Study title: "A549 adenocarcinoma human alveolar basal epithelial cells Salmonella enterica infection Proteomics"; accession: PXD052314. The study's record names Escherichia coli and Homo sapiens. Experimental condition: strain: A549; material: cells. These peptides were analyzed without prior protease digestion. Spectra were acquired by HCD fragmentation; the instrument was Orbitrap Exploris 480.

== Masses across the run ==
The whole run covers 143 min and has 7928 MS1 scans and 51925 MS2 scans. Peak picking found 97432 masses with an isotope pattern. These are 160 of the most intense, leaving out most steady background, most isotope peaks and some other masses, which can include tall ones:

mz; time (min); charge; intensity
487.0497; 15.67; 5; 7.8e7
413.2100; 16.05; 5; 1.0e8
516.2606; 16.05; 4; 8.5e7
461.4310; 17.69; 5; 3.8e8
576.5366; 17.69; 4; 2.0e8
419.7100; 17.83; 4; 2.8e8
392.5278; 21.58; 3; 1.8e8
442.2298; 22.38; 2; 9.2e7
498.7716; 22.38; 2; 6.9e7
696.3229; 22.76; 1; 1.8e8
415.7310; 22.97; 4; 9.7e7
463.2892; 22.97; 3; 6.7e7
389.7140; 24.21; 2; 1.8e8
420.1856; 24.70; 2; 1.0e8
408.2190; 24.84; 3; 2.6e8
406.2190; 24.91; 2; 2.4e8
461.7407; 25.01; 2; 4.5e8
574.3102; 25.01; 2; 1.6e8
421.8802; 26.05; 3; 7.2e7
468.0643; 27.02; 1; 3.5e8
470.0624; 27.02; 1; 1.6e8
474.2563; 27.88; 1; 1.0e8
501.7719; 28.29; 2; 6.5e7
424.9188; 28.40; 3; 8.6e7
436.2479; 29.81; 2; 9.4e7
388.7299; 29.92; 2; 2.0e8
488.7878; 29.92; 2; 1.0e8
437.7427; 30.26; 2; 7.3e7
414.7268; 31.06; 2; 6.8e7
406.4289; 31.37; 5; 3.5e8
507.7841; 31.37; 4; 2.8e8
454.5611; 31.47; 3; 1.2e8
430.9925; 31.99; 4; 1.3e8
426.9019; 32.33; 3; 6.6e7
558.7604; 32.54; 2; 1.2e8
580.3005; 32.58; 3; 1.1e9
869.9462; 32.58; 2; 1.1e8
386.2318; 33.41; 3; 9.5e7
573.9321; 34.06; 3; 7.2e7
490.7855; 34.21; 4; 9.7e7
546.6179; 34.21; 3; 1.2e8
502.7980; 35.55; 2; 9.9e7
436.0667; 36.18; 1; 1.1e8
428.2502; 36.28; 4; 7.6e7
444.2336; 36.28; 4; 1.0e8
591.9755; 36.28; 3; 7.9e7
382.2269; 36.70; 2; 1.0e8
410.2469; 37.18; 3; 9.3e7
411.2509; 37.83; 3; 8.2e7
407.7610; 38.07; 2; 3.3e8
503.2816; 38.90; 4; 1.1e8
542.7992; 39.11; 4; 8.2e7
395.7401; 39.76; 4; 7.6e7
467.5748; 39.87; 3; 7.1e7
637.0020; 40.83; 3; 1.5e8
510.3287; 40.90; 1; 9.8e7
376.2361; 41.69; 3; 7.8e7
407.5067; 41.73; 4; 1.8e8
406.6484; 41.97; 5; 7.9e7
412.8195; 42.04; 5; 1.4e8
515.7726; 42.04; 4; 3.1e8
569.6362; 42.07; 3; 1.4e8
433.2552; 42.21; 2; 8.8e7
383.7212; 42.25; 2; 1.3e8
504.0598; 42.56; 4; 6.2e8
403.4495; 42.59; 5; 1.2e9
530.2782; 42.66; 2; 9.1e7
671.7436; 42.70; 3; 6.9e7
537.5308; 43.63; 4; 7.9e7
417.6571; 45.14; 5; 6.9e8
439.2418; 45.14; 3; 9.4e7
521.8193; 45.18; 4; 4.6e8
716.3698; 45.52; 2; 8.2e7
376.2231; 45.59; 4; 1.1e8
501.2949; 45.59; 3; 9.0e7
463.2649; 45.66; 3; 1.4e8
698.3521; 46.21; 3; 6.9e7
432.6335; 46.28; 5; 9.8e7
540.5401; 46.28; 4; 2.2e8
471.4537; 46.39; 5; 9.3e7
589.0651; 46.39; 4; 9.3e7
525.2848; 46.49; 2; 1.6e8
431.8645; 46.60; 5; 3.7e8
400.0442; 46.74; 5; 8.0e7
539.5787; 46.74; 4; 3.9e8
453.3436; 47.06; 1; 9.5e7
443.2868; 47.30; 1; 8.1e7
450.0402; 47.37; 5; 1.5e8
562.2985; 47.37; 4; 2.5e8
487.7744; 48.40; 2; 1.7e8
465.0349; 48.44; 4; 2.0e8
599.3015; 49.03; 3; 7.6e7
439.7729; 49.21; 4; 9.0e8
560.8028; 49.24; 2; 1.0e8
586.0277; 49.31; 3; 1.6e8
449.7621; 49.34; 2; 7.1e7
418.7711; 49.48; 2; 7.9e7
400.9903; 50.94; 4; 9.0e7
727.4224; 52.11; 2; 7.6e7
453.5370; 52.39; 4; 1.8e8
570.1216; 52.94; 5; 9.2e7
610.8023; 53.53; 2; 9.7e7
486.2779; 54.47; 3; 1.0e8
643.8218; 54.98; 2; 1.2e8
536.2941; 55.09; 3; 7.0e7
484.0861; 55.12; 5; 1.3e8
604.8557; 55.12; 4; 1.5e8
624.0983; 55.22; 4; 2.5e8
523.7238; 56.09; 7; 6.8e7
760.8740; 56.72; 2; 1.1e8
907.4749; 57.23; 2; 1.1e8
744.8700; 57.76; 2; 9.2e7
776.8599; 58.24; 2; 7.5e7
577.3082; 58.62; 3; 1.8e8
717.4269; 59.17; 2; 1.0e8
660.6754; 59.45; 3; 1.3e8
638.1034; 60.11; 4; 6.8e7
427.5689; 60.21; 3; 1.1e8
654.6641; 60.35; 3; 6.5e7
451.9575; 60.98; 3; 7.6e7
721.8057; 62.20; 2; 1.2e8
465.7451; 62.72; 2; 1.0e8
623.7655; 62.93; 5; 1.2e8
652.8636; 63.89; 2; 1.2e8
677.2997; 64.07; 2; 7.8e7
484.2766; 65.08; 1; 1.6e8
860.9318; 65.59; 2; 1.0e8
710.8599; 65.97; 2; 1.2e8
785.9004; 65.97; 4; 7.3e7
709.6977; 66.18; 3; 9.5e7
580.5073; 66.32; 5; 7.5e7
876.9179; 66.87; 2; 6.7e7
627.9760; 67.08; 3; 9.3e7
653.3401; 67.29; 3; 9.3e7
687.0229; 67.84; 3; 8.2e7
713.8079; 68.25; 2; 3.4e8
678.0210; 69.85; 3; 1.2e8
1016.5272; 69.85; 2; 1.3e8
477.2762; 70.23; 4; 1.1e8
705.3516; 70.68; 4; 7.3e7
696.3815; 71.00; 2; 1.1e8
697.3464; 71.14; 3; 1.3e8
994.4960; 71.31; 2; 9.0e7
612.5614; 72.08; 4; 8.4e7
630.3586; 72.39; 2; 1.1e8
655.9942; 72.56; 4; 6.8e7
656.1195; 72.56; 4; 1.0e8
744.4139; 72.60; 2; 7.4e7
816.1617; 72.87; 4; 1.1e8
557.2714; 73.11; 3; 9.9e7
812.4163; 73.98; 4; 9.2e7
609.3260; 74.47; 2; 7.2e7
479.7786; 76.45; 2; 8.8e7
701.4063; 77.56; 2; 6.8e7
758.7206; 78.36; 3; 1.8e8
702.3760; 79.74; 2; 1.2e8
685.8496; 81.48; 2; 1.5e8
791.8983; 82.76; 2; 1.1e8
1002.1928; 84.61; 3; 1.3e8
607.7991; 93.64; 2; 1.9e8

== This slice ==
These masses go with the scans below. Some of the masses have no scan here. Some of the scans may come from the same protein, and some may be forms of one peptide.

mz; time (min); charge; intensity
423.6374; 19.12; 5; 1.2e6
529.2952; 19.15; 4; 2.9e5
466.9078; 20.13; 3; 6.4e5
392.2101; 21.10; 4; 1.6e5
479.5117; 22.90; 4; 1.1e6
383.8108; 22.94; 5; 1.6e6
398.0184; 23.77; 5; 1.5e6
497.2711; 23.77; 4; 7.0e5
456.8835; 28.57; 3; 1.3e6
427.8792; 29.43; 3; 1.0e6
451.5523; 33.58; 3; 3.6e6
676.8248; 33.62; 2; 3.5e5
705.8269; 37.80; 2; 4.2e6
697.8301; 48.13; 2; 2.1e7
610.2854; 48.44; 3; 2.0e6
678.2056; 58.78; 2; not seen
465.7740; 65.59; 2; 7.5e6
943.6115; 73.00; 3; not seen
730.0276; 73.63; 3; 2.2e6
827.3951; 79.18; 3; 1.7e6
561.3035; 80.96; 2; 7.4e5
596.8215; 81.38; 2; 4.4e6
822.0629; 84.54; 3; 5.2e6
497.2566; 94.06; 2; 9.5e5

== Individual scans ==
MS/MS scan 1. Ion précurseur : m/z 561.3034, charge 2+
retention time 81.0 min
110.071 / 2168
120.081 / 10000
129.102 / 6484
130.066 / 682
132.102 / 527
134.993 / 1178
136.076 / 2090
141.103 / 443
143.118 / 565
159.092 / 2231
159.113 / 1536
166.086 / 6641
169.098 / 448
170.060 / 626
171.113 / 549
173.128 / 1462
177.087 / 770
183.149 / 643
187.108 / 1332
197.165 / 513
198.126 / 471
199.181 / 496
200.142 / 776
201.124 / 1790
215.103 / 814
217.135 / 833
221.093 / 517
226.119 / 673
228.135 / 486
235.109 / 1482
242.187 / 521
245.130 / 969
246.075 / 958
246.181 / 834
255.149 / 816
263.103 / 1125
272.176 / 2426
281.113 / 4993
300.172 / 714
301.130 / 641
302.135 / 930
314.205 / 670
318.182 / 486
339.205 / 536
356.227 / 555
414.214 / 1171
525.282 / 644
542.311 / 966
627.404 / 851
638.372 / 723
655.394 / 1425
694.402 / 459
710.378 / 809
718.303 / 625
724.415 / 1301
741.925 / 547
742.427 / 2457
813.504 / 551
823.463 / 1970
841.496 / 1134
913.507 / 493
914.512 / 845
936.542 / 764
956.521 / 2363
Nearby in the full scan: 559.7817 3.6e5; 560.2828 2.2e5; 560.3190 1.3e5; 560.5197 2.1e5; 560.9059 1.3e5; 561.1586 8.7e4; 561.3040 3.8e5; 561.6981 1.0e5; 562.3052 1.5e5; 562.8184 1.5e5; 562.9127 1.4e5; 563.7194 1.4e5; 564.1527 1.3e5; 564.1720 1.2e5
Peak assignments: immonium F at 120.08, y1 at 166.09, y2 at 281.11, b6 at 742.43, internal WL-28 at 272.18, b8 at 956.52, immonium W at 159.09, internal LS at 201.12, internal SV-28 at 159.11, internal LS-28 at 173.13, b5 at 655.39, internal SV at 187.11, b6-18 at 724.42, internal LNW at 414.21, b7 at 841.50, y2-18 at 263.10, b4 at 542.31, internal SVD at 302.14, a5 at 627.40, internal VD at 215.10, internal LN-28 at 200.14, b5-17 at 638.37, internal WL at 300.17, b4-17 at 525.28, internal NW at 301.13, b3 at 356.23, a7 at 813.50, b3-17 at 339.21, b2 at 242.19, internal LN at 228.14, internal SV-18 at 169.10
Candidates:
#1 KLNWLSVDF	high
Protein: Prostaglandin E synthase 3 (PTGES3, Q15185)

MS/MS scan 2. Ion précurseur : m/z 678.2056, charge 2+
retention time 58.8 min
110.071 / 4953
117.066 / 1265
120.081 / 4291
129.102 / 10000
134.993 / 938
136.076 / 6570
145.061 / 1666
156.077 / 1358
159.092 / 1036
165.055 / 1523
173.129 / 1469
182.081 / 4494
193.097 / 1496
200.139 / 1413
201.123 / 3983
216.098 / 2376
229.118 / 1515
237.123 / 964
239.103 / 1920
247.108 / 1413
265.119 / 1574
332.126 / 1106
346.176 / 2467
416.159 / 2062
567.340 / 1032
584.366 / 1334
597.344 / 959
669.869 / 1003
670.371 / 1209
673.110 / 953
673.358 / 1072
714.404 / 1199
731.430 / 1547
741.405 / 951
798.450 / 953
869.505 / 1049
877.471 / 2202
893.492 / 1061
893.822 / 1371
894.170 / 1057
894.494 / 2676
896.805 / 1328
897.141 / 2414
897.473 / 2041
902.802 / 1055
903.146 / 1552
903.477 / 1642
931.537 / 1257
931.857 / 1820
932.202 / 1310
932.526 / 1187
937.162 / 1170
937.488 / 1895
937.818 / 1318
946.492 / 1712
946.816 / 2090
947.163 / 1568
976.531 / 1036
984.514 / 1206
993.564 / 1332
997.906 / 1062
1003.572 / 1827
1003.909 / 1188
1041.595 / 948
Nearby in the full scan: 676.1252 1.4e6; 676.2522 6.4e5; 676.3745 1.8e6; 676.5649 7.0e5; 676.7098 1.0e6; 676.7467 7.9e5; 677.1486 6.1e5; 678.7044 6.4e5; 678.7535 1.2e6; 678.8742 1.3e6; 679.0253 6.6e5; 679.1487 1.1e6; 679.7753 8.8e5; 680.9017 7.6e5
Peak assignments: none made
Candidates: unknown

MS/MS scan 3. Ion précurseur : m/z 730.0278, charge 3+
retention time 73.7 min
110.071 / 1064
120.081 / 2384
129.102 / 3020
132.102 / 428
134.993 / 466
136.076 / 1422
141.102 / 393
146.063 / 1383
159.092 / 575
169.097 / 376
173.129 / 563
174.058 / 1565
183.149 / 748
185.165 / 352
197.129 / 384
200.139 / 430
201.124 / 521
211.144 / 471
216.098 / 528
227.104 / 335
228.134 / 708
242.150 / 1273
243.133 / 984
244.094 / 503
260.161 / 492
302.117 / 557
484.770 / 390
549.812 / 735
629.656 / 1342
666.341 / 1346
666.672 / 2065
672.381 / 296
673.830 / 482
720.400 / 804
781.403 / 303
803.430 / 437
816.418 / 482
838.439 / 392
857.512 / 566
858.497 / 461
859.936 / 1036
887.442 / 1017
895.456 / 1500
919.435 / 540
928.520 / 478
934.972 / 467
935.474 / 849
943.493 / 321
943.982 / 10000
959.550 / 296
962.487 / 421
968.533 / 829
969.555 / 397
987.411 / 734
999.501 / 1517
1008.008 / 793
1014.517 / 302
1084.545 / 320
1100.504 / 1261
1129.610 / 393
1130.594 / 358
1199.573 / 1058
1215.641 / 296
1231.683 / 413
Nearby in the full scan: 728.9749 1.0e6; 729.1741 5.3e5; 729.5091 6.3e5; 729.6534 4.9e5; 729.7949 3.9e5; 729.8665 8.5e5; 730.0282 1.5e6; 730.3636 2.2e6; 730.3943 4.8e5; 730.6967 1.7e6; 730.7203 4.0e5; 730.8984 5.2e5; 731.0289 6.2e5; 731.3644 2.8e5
Peak assignments: y15(2+) at 943.98, immonium F at 120.08, b1 at 174.06, y16-17(2+) at 999.50, y14(2+) at 895.46, immonium Y at 136.08, a1 at 146.06, y15(3+) at 629.66, y13(2+) at 859.94, y15-17(2+) at 935.47, y7 at 968.53, y16(2+) at 1008.01, immonium W at 159.09, b2 at 302.12, y12(2+) at 816.42, y15-18(2+) at 934.97, internal AK at 200.14, y1 at 132.10, internal PA-28 at 141.10, y7(2+) at 484.77, internal PA at 169.10
Candidates:
#1 (ac)-MQPASAKWYDRRDYVFI	fairly high
Protein: Prostaglandin E synthase 3 (PTGES3, Q15185)

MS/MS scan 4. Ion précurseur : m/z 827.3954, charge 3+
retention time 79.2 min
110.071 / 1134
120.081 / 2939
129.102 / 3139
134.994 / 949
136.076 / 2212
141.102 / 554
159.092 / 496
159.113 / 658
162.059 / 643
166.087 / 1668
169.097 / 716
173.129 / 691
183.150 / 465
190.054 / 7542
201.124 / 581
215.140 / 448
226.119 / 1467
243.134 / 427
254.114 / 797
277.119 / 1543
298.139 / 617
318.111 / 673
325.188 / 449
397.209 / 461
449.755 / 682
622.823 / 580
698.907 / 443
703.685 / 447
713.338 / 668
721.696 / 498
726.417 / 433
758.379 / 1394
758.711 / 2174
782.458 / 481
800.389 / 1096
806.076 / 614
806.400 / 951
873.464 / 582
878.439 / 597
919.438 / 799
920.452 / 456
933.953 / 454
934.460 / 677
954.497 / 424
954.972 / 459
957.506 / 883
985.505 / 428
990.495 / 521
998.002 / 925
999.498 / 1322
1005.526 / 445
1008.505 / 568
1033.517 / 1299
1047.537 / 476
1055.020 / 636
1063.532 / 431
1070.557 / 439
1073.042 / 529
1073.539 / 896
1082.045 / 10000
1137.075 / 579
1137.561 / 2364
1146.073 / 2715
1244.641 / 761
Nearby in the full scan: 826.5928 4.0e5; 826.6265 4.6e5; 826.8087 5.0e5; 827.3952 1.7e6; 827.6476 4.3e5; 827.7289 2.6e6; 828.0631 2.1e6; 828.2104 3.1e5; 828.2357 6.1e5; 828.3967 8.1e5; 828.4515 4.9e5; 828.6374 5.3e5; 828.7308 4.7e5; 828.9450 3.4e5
Peak assignments: y17(2+) at 1082.05, b1 at 190.05, immonium F at 120.08, y18(2+) at 1146.07, y18-17(2+) at 1137.56, immonium Y at 136.08, y1 at 166.09, y2-18 at 277.12, internal QP at 226.12, y16(2+) at 1033.52, y15(2+) at 998.00, y17-17(2+) at 1073.54, b2-64 at 254.11, y9 at 1244.64, internal PA at 169.10, b2 at 318.11, a1 at 162.06, y9(2+) at 622.82, y18-18(2+) at 1137.08, internal PA-28 at 141.10, y17-18(2+) at 1073.04, y17(3+) at 721.70, immonium W at 159.09, internal IE-28 at 215.14, internal IE at 243.13
Candidates:
#1 (ac)-M(ox)QPASAKWYDRRDYVFIEF	fairly high
Protein: Prostaglandin E synthase 3 (PTGES3, Q15185)

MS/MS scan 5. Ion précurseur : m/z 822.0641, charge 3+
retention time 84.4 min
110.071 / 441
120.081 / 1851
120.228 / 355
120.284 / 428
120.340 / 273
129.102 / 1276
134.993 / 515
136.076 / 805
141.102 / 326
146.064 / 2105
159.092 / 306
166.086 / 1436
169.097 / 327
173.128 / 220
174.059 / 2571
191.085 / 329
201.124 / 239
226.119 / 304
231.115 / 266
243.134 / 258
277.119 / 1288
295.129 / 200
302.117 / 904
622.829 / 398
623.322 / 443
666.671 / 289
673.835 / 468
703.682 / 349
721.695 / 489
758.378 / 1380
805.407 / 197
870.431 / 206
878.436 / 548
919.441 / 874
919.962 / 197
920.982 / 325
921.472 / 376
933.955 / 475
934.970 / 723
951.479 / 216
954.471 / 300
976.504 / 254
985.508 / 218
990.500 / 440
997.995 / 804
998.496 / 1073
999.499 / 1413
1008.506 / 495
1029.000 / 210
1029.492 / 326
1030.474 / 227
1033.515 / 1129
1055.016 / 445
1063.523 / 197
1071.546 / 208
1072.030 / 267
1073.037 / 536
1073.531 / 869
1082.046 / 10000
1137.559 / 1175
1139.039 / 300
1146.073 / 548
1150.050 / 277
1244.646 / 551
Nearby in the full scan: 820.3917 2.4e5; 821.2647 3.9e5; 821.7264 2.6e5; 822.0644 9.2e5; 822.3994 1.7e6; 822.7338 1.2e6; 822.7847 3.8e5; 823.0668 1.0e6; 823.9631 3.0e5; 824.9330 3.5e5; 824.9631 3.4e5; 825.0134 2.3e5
Compared with scan 4, this peptide measures about 15.99 Da lighter. The peaks in common include that scan's y1, y9, y9(2+), y15(2+), y16(2+), y17(2+), y17(3+) and y18(2+). Shifted by that mass: scan 4's b1 to 174.06, b2 to 302.12.
Peak assignments: y17(2+) at 1082.05, b1 at 174.06, a1 at 146.06, immonium F at 120.08, y1 at 166.09, y2-18 at 277.12, y18-17(2+) at 1137.56, y16(2+) at 1033.52, y15(2+) M+1 at 998.50, b2 at 302.12, y17-17(2+) at 1073.53, immonium Y at 136.08, y15(2+) at 998.00, y9 at 1244.65, y18(2+) at 1146.07, y17-18(2+) at 1073.04, y17(3+) at 721.70, y9(2+) at 622.83, internal PA at 169.10, internal PA-28 at 141.10, immonium W at 159.09, internal QP at 226.12, y14(2+) at 954.47, b18(2+) at 1150.05, internal IE at 243.13, b16(2+) at 1029.00, y2 at 295.13
Candidates:
#1 (ac)-MQPASAKWYDRRDYVFIEF	high
Protein: Prostaglandin E synthase 3 (PTGES3, Q15185)

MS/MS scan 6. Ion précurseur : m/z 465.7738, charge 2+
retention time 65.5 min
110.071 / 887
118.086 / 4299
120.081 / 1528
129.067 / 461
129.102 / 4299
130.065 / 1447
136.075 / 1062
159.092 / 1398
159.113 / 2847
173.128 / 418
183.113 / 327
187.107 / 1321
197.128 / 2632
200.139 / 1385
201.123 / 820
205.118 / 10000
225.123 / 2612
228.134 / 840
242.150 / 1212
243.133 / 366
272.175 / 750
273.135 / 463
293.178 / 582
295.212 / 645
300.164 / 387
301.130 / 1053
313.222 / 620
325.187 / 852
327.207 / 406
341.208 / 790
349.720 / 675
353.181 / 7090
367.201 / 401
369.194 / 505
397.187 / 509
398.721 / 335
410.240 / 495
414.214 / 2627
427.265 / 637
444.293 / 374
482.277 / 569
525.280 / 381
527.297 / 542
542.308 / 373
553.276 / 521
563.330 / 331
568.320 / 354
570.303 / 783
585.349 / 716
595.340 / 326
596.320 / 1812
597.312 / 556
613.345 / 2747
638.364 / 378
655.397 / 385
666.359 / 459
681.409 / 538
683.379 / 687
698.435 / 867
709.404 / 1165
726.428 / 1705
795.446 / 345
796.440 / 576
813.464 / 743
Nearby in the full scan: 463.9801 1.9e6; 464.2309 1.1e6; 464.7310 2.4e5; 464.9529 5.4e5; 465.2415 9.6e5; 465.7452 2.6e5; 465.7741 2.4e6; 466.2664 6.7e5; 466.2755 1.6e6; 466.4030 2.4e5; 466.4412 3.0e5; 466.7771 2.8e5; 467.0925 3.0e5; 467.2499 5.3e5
Peak assignments: y2 at 205.12, y1 at 118.09, b5 at 613.35, internal LNW at 414.21, b5-17 at 596.32, b6 at 726.43, immonium W at 159.09, b2 at 200.14, y2-18 at 187.11, b6-17 at 709.40, a6 at 698.44, b7 at 813.46, a5 at 585.35, b3-18 at 295.21, b4 at 427.27, b3 at 313.22, b7-17 at 796.44, internal LNWL at 527.30, b4-17 at 410.24, internal KLNW at 542.31, b7-18 at 795.45, b7-17(2+) at 398.72, b2-17 at 183.11, b5-18 at 595.34
Candidates:
#1 AKLNWLSV	high
Protein: Prostaglandin E synthase 3 (PTGES3, Q15185)

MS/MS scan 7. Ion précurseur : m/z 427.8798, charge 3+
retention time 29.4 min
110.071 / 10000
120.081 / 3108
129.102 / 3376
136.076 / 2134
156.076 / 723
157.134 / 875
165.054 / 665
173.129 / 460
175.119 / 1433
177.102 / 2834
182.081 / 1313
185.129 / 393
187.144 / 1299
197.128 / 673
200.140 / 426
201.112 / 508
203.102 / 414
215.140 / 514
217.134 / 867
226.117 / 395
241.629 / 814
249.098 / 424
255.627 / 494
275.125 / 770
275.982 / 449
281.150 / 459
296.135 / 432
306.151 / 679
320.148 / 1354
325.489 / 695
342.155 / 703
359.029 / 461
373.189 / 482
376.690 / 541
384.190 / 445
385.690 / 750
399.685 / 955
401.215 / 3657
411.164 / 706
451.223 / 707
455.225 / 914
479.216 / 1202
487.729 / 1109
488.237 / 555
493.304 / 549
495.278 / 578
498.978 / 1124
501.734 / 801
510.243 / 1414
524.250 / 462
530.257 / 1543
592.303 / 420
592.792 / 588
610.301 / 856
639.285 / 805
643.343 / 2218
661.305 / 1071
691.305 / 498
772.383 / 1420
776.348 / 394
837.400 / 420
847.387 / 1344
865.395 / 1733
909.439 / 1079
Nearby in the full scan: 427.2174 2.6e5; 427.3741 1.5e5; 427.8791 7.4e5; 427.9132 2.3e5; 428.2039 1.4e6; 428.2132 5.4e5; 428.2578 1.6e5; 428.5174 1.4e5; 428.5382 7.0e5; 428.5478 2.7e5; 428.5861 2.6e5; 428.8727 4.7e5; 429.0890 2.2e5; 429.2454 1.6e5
Peak assignments: immonium H at 110.07, y3 at 401.22, immonium F at 120.08, y5 at 643.34, y4 at 530.26, y1 at 175.12, y6 at 772.38, b4 at 510.24, b5(2+) at 320.15, y7 at 909.44, y7(2+) at 455.23, a2 at 217.13, b5 at 639.29, y9(2+) at 592.79, b6(2+) at 376.69, y3(2+) at 201.11, b4(2+) at 255.63, b3 at 373.19, y3-17 at 384.19
Candidates:
#1 PFQHELEPER	high
Protein: Zinc finger MYND domain-containing protein 19 (ZMYND19, Q96E35)

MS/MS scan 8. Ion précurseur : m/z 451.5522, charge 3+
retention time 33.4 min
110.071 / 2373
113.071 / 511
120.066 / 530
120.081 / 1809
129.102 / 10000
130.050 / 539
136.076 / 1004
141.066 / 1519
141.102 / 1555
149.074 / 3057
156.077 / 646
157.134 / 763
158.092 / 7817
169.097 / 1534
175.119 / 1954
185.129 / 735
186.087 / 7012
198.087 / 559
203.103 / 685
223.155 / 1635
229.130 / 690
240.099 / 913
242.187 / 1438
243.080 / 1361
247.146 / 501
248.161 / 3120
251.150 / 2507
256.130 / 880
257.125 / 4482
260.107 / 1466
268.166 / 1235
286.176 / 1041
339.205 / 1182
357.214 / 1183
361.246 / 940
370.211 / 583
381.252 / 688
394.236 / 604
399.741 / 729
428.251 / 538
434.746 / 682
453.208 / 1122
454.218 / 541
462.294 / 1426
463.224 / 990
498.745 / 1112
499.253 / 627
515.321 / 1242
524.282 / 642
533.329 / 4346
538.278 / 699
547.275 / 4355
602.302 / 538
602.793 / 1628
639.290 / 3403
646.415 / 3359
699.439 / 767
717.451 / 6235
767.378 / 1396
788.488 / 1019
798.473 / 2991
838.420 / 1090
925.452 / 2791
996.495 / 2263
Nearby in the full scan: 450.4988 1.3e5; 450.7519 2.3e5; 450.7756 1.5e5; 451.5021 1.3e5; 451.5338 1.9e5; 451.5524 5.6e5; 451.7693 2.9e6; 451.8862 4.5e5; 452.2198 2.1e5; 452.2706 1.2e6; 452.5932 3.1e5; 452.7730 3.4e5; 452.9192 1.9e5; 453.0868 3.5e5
Peak assignments: y1-17 at 158.09, y9(2+) at 547.28, y4 at 639.29, y7 at 925.45, y8 at 996.50, y1 at 175.12, y10-17(2+) at 602.79, b2 at 260.11, y5 at 767.38, b2-17 at 243.08, y3 at 453.21, y8(2+) at 498.75, y6 at 838.42, immonium Y at 136.08, y7(2+) at 463.22, internal PAS at 256.13, y7-18(2+) at 454.22, y10-18(2+) at 602.30
Candidates:
#1 MQPASAKWYDR	high
Protein: Prostaglandin E synthase 3 (PTGES3, Q15185)

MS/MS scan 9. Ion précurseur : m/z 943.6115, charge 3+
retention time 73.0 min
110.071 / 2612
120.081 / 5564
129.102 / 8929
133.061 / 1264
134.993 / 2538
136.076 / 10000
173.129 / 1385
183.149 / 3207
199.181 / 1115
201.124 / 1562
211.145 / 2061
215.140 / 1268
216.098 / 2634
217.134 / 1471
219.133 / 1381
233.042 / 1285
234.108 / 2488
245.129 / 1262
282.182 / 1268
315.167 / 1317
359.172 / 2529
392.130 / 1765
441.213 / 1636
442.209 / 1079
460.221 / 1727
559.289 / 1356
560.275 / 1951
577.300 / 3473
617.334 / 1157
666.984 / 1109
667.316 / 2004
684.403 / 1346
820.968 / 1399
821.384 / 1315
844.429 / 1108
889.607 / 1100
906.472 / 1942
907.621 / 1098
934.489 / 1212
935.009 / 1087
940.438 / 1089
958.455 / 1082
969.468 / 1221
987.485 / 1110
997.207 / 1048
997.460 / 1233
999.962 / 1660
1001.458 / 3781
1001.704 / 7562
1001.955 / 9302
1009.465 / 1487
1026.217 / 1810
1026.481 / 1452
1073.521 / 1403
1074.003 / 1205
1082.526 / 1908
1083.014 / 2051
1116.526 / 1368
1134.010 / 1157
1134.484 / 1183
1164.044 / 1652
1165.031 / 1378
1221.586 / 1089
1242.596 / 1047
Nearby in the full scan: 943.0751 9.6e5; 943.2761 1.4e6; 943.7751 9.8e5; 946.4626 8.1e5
Peak assignments: none made
Candidates: no reliable match

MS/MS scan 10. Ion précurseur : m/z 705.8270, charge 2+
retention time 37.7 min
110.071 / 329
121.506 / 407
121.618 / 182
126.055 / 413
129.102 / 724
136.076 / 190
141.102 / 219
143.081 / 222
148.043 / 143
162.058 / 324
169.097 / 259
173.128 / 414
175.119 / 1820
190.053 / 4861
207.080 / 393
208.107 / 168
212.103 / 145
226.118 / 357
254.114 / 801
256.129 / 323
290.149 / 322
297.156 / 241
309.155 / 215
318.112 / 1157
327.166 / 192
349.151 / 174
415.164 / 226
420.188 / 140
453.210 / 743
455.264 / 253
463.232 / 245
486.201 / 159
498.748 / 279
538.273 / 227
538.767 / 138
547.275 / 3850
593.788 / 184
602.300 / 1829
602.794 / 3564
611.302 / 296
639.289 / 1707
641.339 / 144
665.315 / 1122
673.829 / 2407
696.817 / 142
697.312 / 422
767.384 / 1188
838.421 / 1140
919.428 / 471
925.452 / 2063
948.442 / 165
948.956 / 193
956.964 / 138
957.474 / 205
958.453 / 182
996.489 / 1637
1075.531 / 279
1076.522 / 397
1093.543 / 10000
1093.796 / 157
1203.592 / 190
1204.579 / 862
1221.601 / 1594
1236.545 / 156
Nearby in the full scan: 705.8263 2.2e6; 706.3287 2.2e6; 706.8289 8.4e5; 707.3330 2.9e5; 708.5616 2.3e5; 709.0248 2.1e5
Compared with scan 4, this peptide measures about 1069.52 Da lighter. Recurring here: that scan's b1 and b2. Moved by the same mass, divided by the ion's charge: scan 4's y9 to 175.12 (y1 here), y15(2+) to 463.23 (y7(2+) here), y16(2+) to 498.75 (y8(2+) here), y17(2+) to 547.28 (y9(2+) here), y18(2+) to 611.30 (y10(2+) here).
Peak assignments: y9 at 1093.54, b1 at 190.05, y9(2+) at 547.28, y10-17(2+) at 602.79, parent-64(2+) at 673.83, y7 at 925.45, y10-18(2+) at 602.30, y1 at 175.12, y4 at 639.29, y8 at 996.49, y10 at 1221.60, y5 at 767.38, b2 at 318.11, y6 at 838.42, y10-17 at 1204.58, b2-64 at 254.11, y3 at 453.21, parent-17(2+) at 697.31, y9-17 at 1076.52, internal QP at 226.12, a1 at 162.06, internal PAS at 256.13, y2 at 290.15, y10(2+) at 611.30, y9-18 at 1075.53, y8(2+) at 498.75, internal PA at 169.10, internal PASAK at 455.26, y7(2+) at 463.23, internal QPA at 297.16, y9-18(2+) at 538.27, b3 at 415.16, internal PA-28 at 141.10, internal PASA at 327.17, y10-18 at 1203.59, immonium Y at 136.08, b8 at 958.45, b4 at 486.20, b10 at 1236.55, internal PASAKW at 641.34, parent-18(2+) at 696.82, y9-17(2+) at 538.77
Candidates:
#1 (ac)-M(ox)QPASAKWYDR	high
Protein: Prostaglandin E synthase 3 (PTGES3, Q15185)

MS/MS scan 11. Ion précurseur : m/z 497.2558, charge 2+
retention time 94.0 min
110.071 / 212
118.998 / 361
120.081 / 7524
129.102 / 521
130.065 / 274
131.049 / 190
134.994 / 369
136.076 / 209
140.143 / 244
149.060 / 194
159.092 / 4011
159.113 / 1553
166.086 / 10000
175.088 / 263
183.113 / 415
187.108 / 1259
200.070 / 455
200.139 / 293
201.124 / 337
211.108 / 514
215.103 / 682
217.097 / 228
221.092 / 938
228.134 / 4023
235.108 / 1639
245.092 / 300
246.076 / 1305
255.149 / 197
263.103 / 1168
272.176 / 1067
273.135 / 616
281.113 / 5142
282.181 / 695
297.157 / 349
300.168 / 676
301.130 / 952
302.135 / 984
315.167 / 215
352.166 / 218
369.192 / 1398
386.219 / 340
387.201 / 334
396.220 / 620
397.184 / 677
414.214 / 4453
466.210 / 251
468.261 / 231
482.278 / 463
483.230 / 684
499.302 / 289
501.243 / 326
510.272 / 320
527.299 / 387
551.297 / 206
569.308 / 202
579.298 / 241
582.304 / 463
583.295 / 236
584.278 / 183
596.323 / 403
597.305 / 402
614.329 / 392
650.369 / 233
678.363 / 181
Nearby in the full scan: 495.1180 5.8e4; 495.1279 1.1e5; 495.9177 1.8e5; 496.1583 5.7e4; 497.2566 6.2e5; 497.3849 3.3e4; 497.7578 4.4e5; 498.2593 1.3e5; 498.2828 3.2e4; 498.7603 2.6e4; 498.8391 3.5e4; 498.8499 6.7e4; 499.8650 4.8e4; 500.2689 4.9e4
Against scan 1, the neutral mass is about 128.10 Da lighter. The peaks in common include that scan's y1 and y2. Moved by the same mass: scan 1's b3 to 228.13 (b2 here), b4 to 414.21 (b3 here), b5 to 527.30 (b4 here), b6 to 614.33 (b5 here).
Peak assignments: y1 at 166.09, immonium F at 120.08, y2 at 281.11, b3 at 414.21, b2 at 228.13, immonium W at 159.09, internal SV-28 at 159.11, internal WLS-18 at 369.19, internal SV at 187.11, y2-18 at 263.10, internal WL-28 at 272.18, internal SVD at 302.14, internal NW at 301.13, internal VD at 215.10, b3-17 at 397.18, internal WL at 300.17, internal NW-28 at 273.14, b2-17 at 211.11, internal LS-18 at 183.11, b5-18 at 596.32, b5-17 at 597.31, b5 at 614.33, b4 at 527.30, a3 at 386.22, internal LS at 201.12, internal WLS at 387.20, internal NWLS at 501.24, b4-17 at 510.27, a2 at 200.14, a4 at 499.30
Candidates:
#1 LNWLSVDF	high
Protein: Prostaglandin E synthase 3 (PTGES3, Q15185)

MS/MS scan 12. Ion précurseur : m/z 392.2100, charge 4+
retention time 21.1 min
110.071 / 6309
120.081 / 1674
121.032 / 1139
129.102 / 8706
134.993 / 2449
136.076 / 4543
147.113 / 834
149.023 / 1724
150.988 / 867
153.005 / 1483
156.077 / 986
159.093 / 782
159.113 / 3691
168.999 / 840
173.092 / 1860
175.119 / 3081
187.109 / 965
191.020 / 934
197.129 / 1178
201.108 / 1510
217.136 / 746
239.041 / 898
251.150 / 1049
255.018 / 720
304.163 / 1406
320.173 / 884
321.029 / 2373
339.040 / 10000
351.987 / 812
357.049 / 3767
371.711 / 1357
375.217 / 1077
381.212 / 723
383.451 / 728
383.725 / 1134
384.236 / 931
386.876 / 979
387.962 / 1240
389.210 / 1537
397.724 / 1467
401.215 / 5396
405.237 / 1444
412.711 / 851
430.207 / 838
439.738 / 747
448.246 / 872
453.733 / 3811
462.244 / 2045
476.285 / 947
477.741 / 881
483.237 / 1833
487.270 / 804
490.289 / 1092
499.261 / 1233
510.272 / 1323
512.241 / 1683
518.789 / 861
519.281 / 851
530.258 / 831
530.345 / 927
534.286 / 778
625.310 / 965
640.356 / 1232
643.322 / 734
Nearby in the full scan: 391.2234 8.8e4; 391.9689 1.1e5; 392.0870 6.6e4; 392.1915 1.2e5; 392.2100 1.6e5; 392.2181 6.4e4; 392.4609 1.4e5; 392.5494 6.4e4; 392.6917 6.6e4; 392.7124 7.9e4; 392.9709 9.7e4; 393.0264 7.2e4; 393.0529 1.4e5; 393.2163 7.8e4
Against scan 7, the neutral mass is about 284.19 Da heavier. Recurring here: scan 7's y1, y3 and y4. Shifted by that mass, divided by the ion's charge: scan 7's b4(2+) to 397.72 (b6(2+) here), b5(2+) to 462.24 (b7(2+) here), b6(2+) to 518.79 (b8(2+) here).
Peak assignments: immonium H at 110.07, y3 at 401.22, b7-17(2+) at 453.73, y1 at 175.12, b7(2+) at 462.24, y4-18 at 512.24, immonium F at 120.08, b9(3+) at 389.21, b6(2+) at 397.72, y2 at 304.16, b8-17(2+) at 510.27, b5-17 at 640.36, b8(2+) at 518.79, y4 at 530.26
Candidates:
#1 KRPFQHELEPER	high
Protein: Zinc finger MYND domain-containing protein 19 (ZMYND19, Q96E35)

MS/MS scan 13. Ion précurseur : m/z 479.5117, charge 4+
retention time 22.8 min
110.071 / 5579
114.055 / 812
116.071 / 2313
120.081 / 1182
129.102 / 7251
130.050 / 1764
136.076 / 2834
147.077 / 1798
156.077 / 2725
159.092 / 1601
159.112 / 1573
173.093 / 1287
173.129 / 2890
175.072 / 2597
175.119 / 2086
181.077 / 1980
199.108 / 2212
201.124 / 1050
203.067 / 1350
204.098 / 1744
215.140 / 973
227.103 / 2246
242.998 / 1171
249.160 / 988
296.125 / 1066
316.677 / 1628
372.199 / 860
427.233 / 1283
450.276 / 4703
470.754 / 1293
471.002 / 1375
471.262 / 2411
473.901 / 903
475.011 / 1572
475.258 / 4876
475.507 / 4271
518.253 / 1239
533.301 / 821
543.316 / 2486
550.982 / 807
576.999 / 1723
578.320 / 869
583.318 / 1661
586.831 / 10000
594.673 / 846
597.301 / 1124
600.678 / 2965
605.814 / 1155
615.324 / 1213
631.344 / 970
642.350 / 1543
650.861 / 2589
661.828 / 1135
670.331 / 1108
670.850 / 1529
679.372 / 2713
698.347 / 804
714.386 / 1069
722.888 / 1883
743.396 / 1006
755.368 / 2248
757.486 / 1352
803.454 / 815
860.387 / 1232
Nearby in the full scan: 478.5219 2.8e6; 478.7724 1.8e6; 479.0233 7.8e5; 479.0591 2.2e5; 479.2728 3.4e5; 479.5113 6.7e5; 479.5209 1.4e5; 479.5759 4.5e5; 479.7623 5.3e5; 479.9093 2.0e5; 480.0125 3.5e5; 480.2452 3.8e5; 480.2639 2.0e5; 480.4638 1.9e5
Peak assignments: y9(2+) at 586.83, parent-17(4+) at 475.26, y7(2+) at 450.28, parent-17(4+) M+1 at 475.51, y11(2+) at 679.37, y10(2+) at 650.86, y8(2+) at 543.32, y1 at 175.12, y12(2+) at 722.89, immonium W at 159.09, parent-18(4+) at 475.01, y10-17(2+) at 642.35, b6 at 615.32, y9-17(2+) at 578.32, y4 at 533.30
Candidates:
#1 RKGESGQSWPRLTKER	high
Protein: Prostaglandin E synthase 3 (PTGES3, Q15185)

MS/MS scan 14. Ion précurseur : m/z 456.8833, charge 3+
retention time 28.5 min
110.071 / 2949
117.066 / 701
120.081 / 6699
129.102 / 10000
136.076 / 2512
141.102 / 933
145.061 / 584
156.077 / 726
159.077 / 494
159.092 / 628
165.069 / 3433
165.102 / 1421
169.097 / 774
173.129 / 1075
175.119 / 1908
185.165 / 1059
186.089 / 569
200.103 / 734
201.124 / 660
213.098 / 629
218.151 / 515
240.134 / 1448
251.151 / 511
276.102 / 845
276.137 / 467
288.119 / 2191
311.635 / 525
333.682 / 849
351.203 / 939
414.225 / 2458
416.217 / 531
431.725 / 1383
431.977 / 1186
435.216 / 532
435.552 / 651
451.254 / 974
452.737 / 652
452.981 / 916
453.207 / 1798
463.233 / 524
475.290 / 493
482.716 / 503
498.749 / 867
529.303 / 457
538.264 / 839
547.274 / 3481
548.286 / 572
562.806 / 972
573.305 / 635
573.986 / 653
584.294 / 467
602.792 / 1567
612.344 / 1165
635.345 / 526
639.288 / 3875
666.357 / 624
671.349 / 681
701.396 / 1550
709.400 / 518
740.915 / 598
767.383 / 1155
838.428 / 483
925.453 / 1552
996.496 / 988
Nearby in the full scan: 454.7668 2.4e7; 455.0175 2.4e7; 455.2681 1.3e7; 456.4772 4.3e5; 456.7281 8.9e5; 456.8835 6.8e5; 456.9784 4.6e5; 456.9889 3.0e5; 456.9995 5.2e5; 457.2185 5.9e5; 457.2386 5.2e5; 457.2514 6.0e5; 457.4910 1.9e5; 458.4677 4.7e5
Compared with scan 8, this peptide measures about 15.99 Da heavier. Recurring here: scan 8's y4, y5, y6, y7, y7(2+), y8, y8(2+) and y9(2+). Shifted by that mass: scan 8's b2 to 276.10.
Peak assignments: y4 at 639.29, y9(2+) at 547.27, immonium Y at 136.08, y1 at 175.12, y3 at 453.21, y10-17(2+) at 602.79, y7 at 925.45, y5 at 767.38, y8 at 996.50, y8(2+) at 498.75, b2 at 276.10, y9-18(2+) at 538.26, parent-64(3+) at 435.55, immonium W at 159.09, b7-64 at 666.36, y4-17(2+) at 311.64, y7(2+) at 463.23, y6 at 838.43
Candidates:
#1 M(ox)QPASAKWYDR	high
Protein: Prostaglandin E synthase 3 (PTGES3, Q15185)

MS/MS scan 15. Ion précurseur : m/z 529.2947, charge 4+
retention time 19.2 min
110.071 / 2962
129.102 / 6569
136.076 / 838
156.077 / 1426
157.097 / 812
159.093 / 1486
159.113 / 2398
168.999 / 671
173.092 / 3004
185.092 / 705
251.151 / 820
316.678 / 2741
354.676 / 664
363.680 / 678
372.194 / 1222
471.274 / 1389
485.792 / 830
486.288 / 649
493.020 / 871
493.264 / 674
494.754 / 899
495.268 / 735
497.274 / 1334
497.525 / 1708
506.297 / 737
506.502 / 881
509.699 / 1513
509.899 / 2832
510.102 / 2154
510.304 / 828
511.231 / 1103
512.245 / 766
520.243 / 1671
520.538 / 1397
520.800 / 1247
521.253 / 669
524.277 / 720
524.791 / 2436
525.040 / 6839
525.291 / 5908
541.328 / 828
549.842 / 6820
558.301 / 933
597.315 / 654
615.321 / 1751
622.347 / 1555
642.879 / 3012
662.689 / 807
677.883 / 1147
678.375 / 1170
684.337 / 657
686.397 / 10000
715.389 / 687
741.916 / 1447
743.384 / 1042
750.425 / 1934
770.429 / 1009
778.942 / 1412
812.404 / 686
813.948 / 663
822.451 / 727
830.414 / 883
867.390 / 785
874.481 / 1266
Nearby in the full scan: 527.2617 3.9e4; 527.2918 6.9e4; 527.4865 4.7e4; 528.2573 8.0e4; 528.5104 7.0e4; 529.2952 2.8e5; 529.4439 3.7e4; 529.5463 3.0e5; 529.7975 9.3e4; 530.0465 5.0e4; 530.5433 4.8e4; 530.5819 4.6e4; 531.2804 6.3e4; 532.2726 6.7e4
Relative to scan 13, the neutral mass is about 199.13 Da heavier. The peaks in common include that scan's b6. Moved by the same mass, divided by the ion's charge: that scan's y7(2+) to 549.84 (y9(2+) here), y8(2+) to 642.88 (y10(2+) here), y9(2+) to 686.40 (y11(2+) here), y10(2+) to 750.43 (y12(2+) here), y11(2+) to 778.94 (y13(2+) here).
Peak assignments: y11(2+) at 686.40, parent-17(4+) at 525.04, y9(2+) at 549.84, y1-18 at 129.10, parent-17(4+) M+1 at 525.29, y10(2+) at 642.88, parent-18(4+) at 524.79, y12(2+) at 750.43, b6 at 615.32, immonium W at 159.09, y12-17(2+) at 741.92, y13(2+) at 778.94, b4 at 471.27, b7(2+) at 372.19, y11-17(2+) at 677.88, b7 at 743.38, y13-17(2+) at 770.43, b5 at 558.30, b8 at 830.41, y9-17(2+) at 541.33, b13(3+) at 495.27, y14(2+) at 822.45, a7 at 715.39, b8-18 at 812.40, b7-17(2+) at 363.68, y14-17(2+) at 813.95, b6-18 at 597.32
Candidates:
#1 RKGESGQSWPRLTKERAK	fairly high
Protein: Prostaglandin E synthase 3 (PTGES3, Q15185)

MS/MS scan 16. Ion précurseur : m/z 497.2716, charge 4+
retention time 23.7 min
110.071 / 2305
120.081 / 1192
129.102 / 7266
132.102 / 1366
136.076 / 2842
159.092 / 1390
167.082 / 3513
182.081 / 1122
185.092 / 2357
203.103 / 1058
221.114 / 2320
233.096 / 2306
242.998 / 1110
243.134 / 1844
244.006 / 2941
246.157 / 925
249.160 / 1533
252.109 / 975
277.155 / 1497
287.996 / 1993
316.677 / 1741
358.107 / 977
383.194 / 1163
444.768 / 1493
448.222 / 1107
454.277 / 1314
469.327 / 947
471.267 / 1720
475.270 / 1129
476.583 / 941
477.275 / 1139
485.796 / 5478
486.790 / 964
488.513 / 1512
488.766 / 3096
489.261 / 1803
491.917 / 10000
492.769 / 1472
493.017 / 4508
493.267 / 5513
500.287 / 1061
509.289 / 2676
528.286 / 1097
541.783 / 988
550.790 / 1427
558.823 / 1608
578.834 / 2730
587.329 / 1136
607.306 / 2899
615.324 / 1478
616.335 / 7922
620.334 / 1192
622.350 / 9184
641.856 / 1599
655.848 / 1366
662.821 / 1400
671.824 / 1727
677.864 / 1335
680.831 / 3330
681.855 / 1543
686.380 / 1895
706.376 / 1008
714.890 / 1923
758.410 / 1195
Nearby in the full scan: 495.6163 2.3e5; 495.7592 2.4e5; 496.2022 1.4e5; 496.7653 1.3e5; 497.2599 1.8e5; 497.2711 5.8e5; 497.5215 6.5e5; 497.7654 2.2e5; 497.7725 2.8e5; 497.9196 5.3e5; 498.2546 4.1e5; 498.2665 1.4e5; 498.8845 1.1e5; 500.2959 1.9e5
Compared with scan 13, this peptide measures about 71.04 Da heavier. The peaks in common include that scan's b6. Shifted by that mass, divided by the ion's charge: that scan's y1 to 246.16 (y2 here), y7(2+) to 485.80 (y8(2+) here), y8(2+) to 578.83 (y9(2+) here), y9(2+) to 622.35 (y10(2+) here), y10(2+) to 686.38 (y11(2+) here).
Peak assignments: y10(2+) at 622.35, parent-17(4+) M+1 at 493.27, y8(2+) at 485.80, parent-17(4+) at 493.02, y9(2+) at 578.83, y12(2+) at 714.89, y11(2+) at 686.38, b4 at 471.27, b6 at 615.32, parent-18(4+) at 492.77, immonium W at 159.09, y11-17(2+) at 677.86, y13(2+) at 758.41, a6 at 587.33, y12-17(2+) at 706.38, y2 at 246.16
Candidates:
#1 RKGESGQSWPRLTKERA	fairly high
Protein: Prostaglandin E synthase 3 (PTGES3, Q15185)

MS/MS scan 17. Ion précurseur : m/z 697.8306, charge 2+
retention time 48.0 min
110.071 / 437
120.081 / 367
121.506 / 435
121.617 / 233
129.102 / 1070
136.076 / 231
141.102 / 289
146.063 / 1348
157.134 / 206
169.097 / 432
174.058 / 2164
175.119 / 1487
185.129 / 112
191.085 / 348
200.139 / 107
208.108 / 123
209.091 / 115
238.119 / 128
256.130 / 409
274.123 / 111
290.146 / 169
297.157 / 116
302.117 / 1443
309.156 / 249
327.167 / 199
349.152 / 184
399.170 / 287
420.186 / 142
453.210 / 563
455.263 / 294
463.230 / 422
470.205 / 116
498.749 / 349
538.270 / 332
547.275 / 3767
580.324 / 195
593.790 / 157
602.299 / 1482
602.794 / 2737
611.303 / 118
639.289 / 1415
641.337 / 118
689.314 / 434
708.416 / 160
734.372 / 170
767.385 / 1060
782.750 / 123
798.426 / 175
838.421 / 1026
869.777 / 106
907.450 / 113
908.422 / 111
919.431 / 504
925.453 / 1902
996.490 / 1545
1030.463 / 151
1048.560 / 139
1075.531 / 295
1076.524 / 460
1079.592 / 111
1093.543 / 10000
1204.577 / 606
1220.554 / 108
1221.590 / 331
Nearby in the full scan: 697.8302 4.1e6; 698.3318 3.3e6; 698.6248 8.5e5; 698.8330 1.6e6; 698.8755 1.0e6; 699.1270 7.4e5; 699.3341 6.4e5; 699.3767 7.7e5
Against scan 10, this peptide measures about 15.99 Da lighter. The peaks in common include that scan's y6, y7, y7(2+), y8, y8(2+), y9, y9(2+) and y10(2+). Shifted by that mass: scan 10's b1 to 174.06, b2 to 302.12, b3 to 399.17, b4 to 470.21.
Peak assignments: y9 at 1093.54, y9(2+) at 547.28, y10-17(2+) at 602.79, b1 at 174.06, y7 at 925.45, y8 at 996.49, y1 at 175.12, y10-18(2+) at 602.30, b2 at 302.12, y4 at 639.29, a1 at 146.06, y5 at 767.39, y6 at 838.42, y10-17 at 1204.58, y3 at 453.21, y9-17 at 1076.52, parent-17(2+) at 689.31, internal PA at 169.10, y7(2+) at 463.23, internal PAS at 256.13, y8(2+) at 498.75, y9-18(2+) at 538.27, y9-18 at 1075.53, internal PASAK at 455.26, internal PA-28 at 141.10, b3 at 399.17, immonium Y at 136.08, internal PASA at 327.17, y2 at 290.15, internal PAS-18 at 238.12, y10(2+) at 611.30, internal PASAKW at 641.34, internal QPA at 297.16, b4 at 470.21, y7-18 at 907.45, a2 at 274.12, y7-17 at 908.42, internal AK at 200.14
Candidates:
#1 (ac)-MQPASAKWYDR	high
Protein: Prostaglandin E synthase 3 (PTGES3, Q15185)

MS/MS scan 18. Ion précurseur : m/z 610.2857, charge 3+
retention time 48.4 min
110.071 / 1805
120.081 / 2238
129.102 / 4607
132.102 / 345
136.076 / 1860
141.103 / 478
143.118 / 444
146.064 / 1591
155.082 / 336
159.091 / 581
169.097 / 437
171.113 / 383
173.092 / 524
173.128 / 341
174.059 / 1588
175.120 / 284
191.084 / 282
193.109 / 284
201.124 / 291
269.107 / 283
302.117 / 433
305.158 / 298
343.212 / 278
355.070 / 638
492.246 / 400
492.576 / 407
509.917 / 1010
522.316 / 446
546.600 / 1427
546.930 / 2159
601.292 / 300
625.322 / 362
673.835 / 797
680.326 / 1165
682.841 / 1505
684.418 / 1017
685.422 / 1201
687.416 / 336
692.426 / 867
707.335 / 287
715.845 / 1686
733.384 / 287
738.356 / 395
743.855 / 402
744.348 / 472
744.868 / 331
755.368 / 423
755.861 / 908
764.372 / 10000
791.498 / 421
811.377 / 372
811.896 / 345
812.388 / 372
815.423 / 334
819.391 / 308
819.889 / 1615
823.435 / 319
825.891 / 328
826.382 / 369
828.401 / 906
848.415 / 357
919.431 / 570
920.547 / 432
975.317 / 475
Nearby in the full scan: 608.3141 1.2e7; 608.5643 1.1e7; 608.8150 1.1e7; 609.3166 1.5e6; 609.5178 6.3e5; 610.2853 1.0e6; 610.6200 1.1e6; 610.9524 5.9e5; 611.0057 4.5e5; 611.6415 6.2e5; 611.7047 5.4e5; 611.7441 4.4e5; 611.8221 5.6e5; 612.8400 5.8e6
Relative to scan 3, the neutral mass is about 359.23 Da lighter. Recurring here: scan 3's b1 and b2. Shifted by that mass, divided by the ion's charge: scan 3's y7(2+) to 305.16 (y4(2+) here), y13(2+) to 680.33 (y10(2+) here), y14(2+) to 715.85 (y11(2+) here), y15(2+) to 764.37 (y12(2+) here), y15(3+) to 509.92 (y12(3+) here).
Peak assignments: y12(2+) at 764.37, immonium Y at 136.08, y11(2+) at 715.85, y13-17(2+) at 819.89, a1 at 146.06, b1 at 174.06, y10(2+) at 680.33, y12(3+) at 509.92, y12-17(2+) at 755.86, y13(2+) at 828.40, immonium W at 159.09, internal PA-28 at 141.10, internal PA at 169.10, b2 at 302.12, y12-18(2+) at 755.37, b7-18 at 738.36, y13-18(2+) at 819.39, y8(2+) at 601.29, y4(2+) at 305.16, y11-17(2+) at 707.34
Candidates:
#1 (ac)-MQPASAKWYDRRDY	fairly high
Protein: Prostaglandin E synthase 3 (PTGES3, Q15185)

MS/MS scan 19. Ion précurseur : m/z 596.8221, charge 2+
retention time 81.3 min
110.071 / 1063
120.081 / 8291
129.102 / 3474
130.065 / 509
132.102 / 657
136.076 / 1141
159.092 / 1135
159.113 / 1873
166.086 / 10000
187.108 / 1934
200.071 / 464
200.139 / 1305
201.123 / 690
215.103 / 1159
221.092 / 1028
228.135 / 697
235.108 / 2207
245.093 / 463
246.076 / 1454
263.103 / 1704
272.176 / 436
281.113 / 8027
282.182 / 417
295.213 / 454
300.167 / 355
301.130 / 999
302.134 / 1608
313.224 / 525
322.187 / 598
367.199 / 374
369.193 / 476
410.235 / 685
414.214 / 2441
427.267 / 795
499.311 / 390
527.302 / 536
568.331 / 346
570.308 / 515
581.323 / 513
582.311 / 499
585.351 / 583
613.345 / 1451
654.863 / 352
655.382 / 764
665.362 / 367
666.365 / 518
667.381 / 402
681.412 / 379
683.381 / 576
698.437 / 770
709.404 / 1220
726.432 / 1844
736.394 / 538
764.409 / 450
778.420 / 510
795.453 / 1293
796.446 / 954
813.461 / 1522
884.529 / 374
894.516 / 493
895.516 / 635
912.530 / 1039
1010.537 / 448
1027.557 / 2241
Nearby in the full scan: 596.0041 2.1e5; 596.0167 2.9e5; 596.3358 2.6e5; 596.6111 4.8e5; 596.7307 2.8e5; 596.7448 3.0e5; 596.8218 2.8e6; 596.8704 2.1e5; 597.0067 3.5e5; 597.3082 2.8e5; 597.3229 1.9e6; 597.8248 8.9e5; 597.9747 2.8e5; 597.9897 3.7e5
Relative to scan 1, the neutral mass is about 71.04 Da heavier. Shared peaks include that scan's y1 and y2. Moved by the same mass: scan 1's b2 to 313.22 (b3 here), b3 to 427.27 (b4 here), b4 to 613.35 (b5 here), b5 to 726.43 (b6 here), b6 to 813.46 (b7 here).
Peak assignments: y1 at 166.09, immonium F at 120.08, y2 at 281.11, internal LNW at 414.21, b9 at 1027.56, internal SV at 187.11, internal SV-28 at 159.11, b6 at 726.43, y2-18 at 263.10, internal SVD at 302.13, b7 at 813.46, b5 at 613.35, b2 at 200.14, b7-18 at 795.45, b6-17 at 709.40, internal VD at 215.10, immonium W at 159.09, b8 at 912.53, internal NW at 301.13, b4 at 427.27, a6 at 698.44, internal LN at 228.14, internal LS at 201.12, b4-17 at 410.24, a5 at 585.35, b3 at 313.22, b8-18 at 894.52, b3-18 at 295.21, b9-17 at 1010.54
Candidates:
#1 AKLNWLSVDF	high
Protein: Prostaglandin E synthase 3 (PTGES3, Q15185)

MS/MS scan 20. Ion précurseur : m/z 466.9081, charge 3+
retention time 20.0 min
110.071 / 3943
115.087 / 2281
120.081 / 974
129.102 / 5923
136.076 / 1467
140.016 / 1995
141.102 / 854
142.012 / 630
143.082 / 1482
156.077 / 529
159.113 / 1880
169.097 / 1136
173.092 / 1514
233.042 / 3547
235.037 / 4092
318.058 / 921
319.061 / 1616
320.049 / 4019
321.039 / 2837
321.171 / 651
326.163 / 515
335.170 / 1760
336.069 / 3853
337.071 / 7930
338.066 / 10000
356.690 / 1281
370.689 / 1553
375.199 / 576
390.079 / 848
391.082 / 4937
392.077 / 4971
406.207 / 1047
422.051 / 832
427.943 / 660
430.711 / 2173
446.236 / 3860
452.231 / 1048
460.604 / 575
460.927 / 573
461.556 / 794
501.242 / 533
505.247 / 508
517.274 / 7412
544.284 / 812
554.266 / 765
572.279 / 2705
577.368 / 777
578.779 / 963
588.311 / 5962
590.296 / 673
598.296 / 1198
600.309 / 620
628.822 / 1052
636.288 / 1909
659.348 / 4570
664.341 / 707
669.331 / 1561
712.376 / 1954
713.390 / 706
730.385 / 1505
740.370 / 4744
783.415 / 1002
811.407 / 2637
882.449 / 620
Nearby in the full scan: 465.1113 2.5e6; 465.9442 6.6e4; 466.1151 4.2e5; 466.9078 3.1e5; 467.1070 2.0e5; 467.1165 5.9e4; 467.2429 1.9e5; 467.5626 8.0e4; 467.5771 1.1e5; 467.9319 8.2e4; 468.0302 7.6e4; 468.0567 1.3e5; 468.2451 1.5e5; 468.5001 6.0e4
Peak assignments: y5 at 517.27, y6 at 588.31, b8 at 740.37, y7 at 659.35, y4 at 446.24, b6 at 572.28, b9 at 811.41, a2 at 115.09, y8-18 at 712.38, b7(2+) at 335.17, b7 at 669.33, b8(2+) at 370.69, y8 at 730.39, b2 at 143.08, y8-18(2+) at 356.69, y13(2+) at 628.82, b9(2+) at 406.21, a9 at 783.42, a6 at 544.28, b6-18 at 554.27, y14(2+) at 664.34, y7-18(2+) at 321.17, b10 at 882.45, y12(2+) at 600.31, y3 at 375.20, b7-18(2+) at 326.16
Candidates:
#1 AAGRESPAAAAAREA	high
Protein: EP300-interacting inhibitor of differentiation 2 (EID2, Q8N6I1)

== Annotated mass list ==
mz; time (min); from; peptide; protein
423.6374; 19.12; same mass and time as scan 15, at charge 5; RKGESGQSWPRLTKERAK; PTGES3
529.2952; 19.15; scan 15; RKGESGQSWPRLTKERAK; PTGES3
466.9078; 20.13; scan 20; AAGRESPAAAAAREA; EID2
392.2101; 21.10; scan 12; KRPFQHELEPER; ZMYND19
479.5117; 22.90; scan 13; RKGESGQSWPRLTKER; PTGES3
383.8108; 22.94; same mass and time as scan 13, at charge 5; RKGESGQSWPRLTKER; PTGES3
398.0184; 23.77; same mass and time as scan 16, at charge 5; RKGESGQSWPRLTKERA; PTGES3
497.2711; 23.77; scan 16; RKGESGQSWPRLTKERA; PTGES3
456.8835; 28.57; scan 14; M(ox)QPASAKWYDR; PTGES3
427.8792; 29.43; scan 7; PFQHELEPER; ZMYND19
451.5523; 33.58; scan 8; MQPASAKWYDR; PTGES3
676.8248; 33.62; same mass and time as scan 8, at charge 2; MQPASAKWYDR; PTGES3
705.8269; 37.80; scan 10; (ac)-M(ox)QPASAKWYDR; PTGES3
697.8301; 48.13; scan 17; (ac)-MQPASAKWYDR; PTGES3
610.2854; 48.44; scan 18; (ac)-MQPASAKWYDRRDY; PTGES3
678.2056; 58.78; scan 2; unlabelled; -
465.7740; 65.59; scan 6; AKLNWLSV; PTGES3
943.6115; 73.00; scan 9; unlabelled; -
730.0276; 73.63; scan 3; (ac)-MQPASAKWYDRRDYVFI; PTGES3
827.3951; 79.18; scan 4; (ac)-M(ox)QPASAKWYDRRDYVFIEF; PTGES3
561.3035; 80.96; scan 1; KLNWLSVDF; PTGES3
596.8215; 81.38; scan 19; AKLNWLSVDF; PTGES3
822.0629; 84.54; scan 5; (ac)-MQPASAKWYDRRDYVFIEF; PTGES3
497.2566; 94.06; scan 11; LNWLSVDF; PTGES3

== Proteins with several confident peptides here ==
- Scans 1, 3, 4, 5, 6, 8, 10, 11, 13, 14, 15, 16, 17, 18 and 19: 11 peptides of Prostaglandin E synthase 3 (PTGES3, Q15185). These scans cover residues 1-19 and 78-103 of its 160 residues.
- Scans 7 and 12: 2 peptides of Zinc finger MYND domain-containing protein 19 (ZMYND19, Q96E35). These scans cover residues 216-227 of its 227 residues.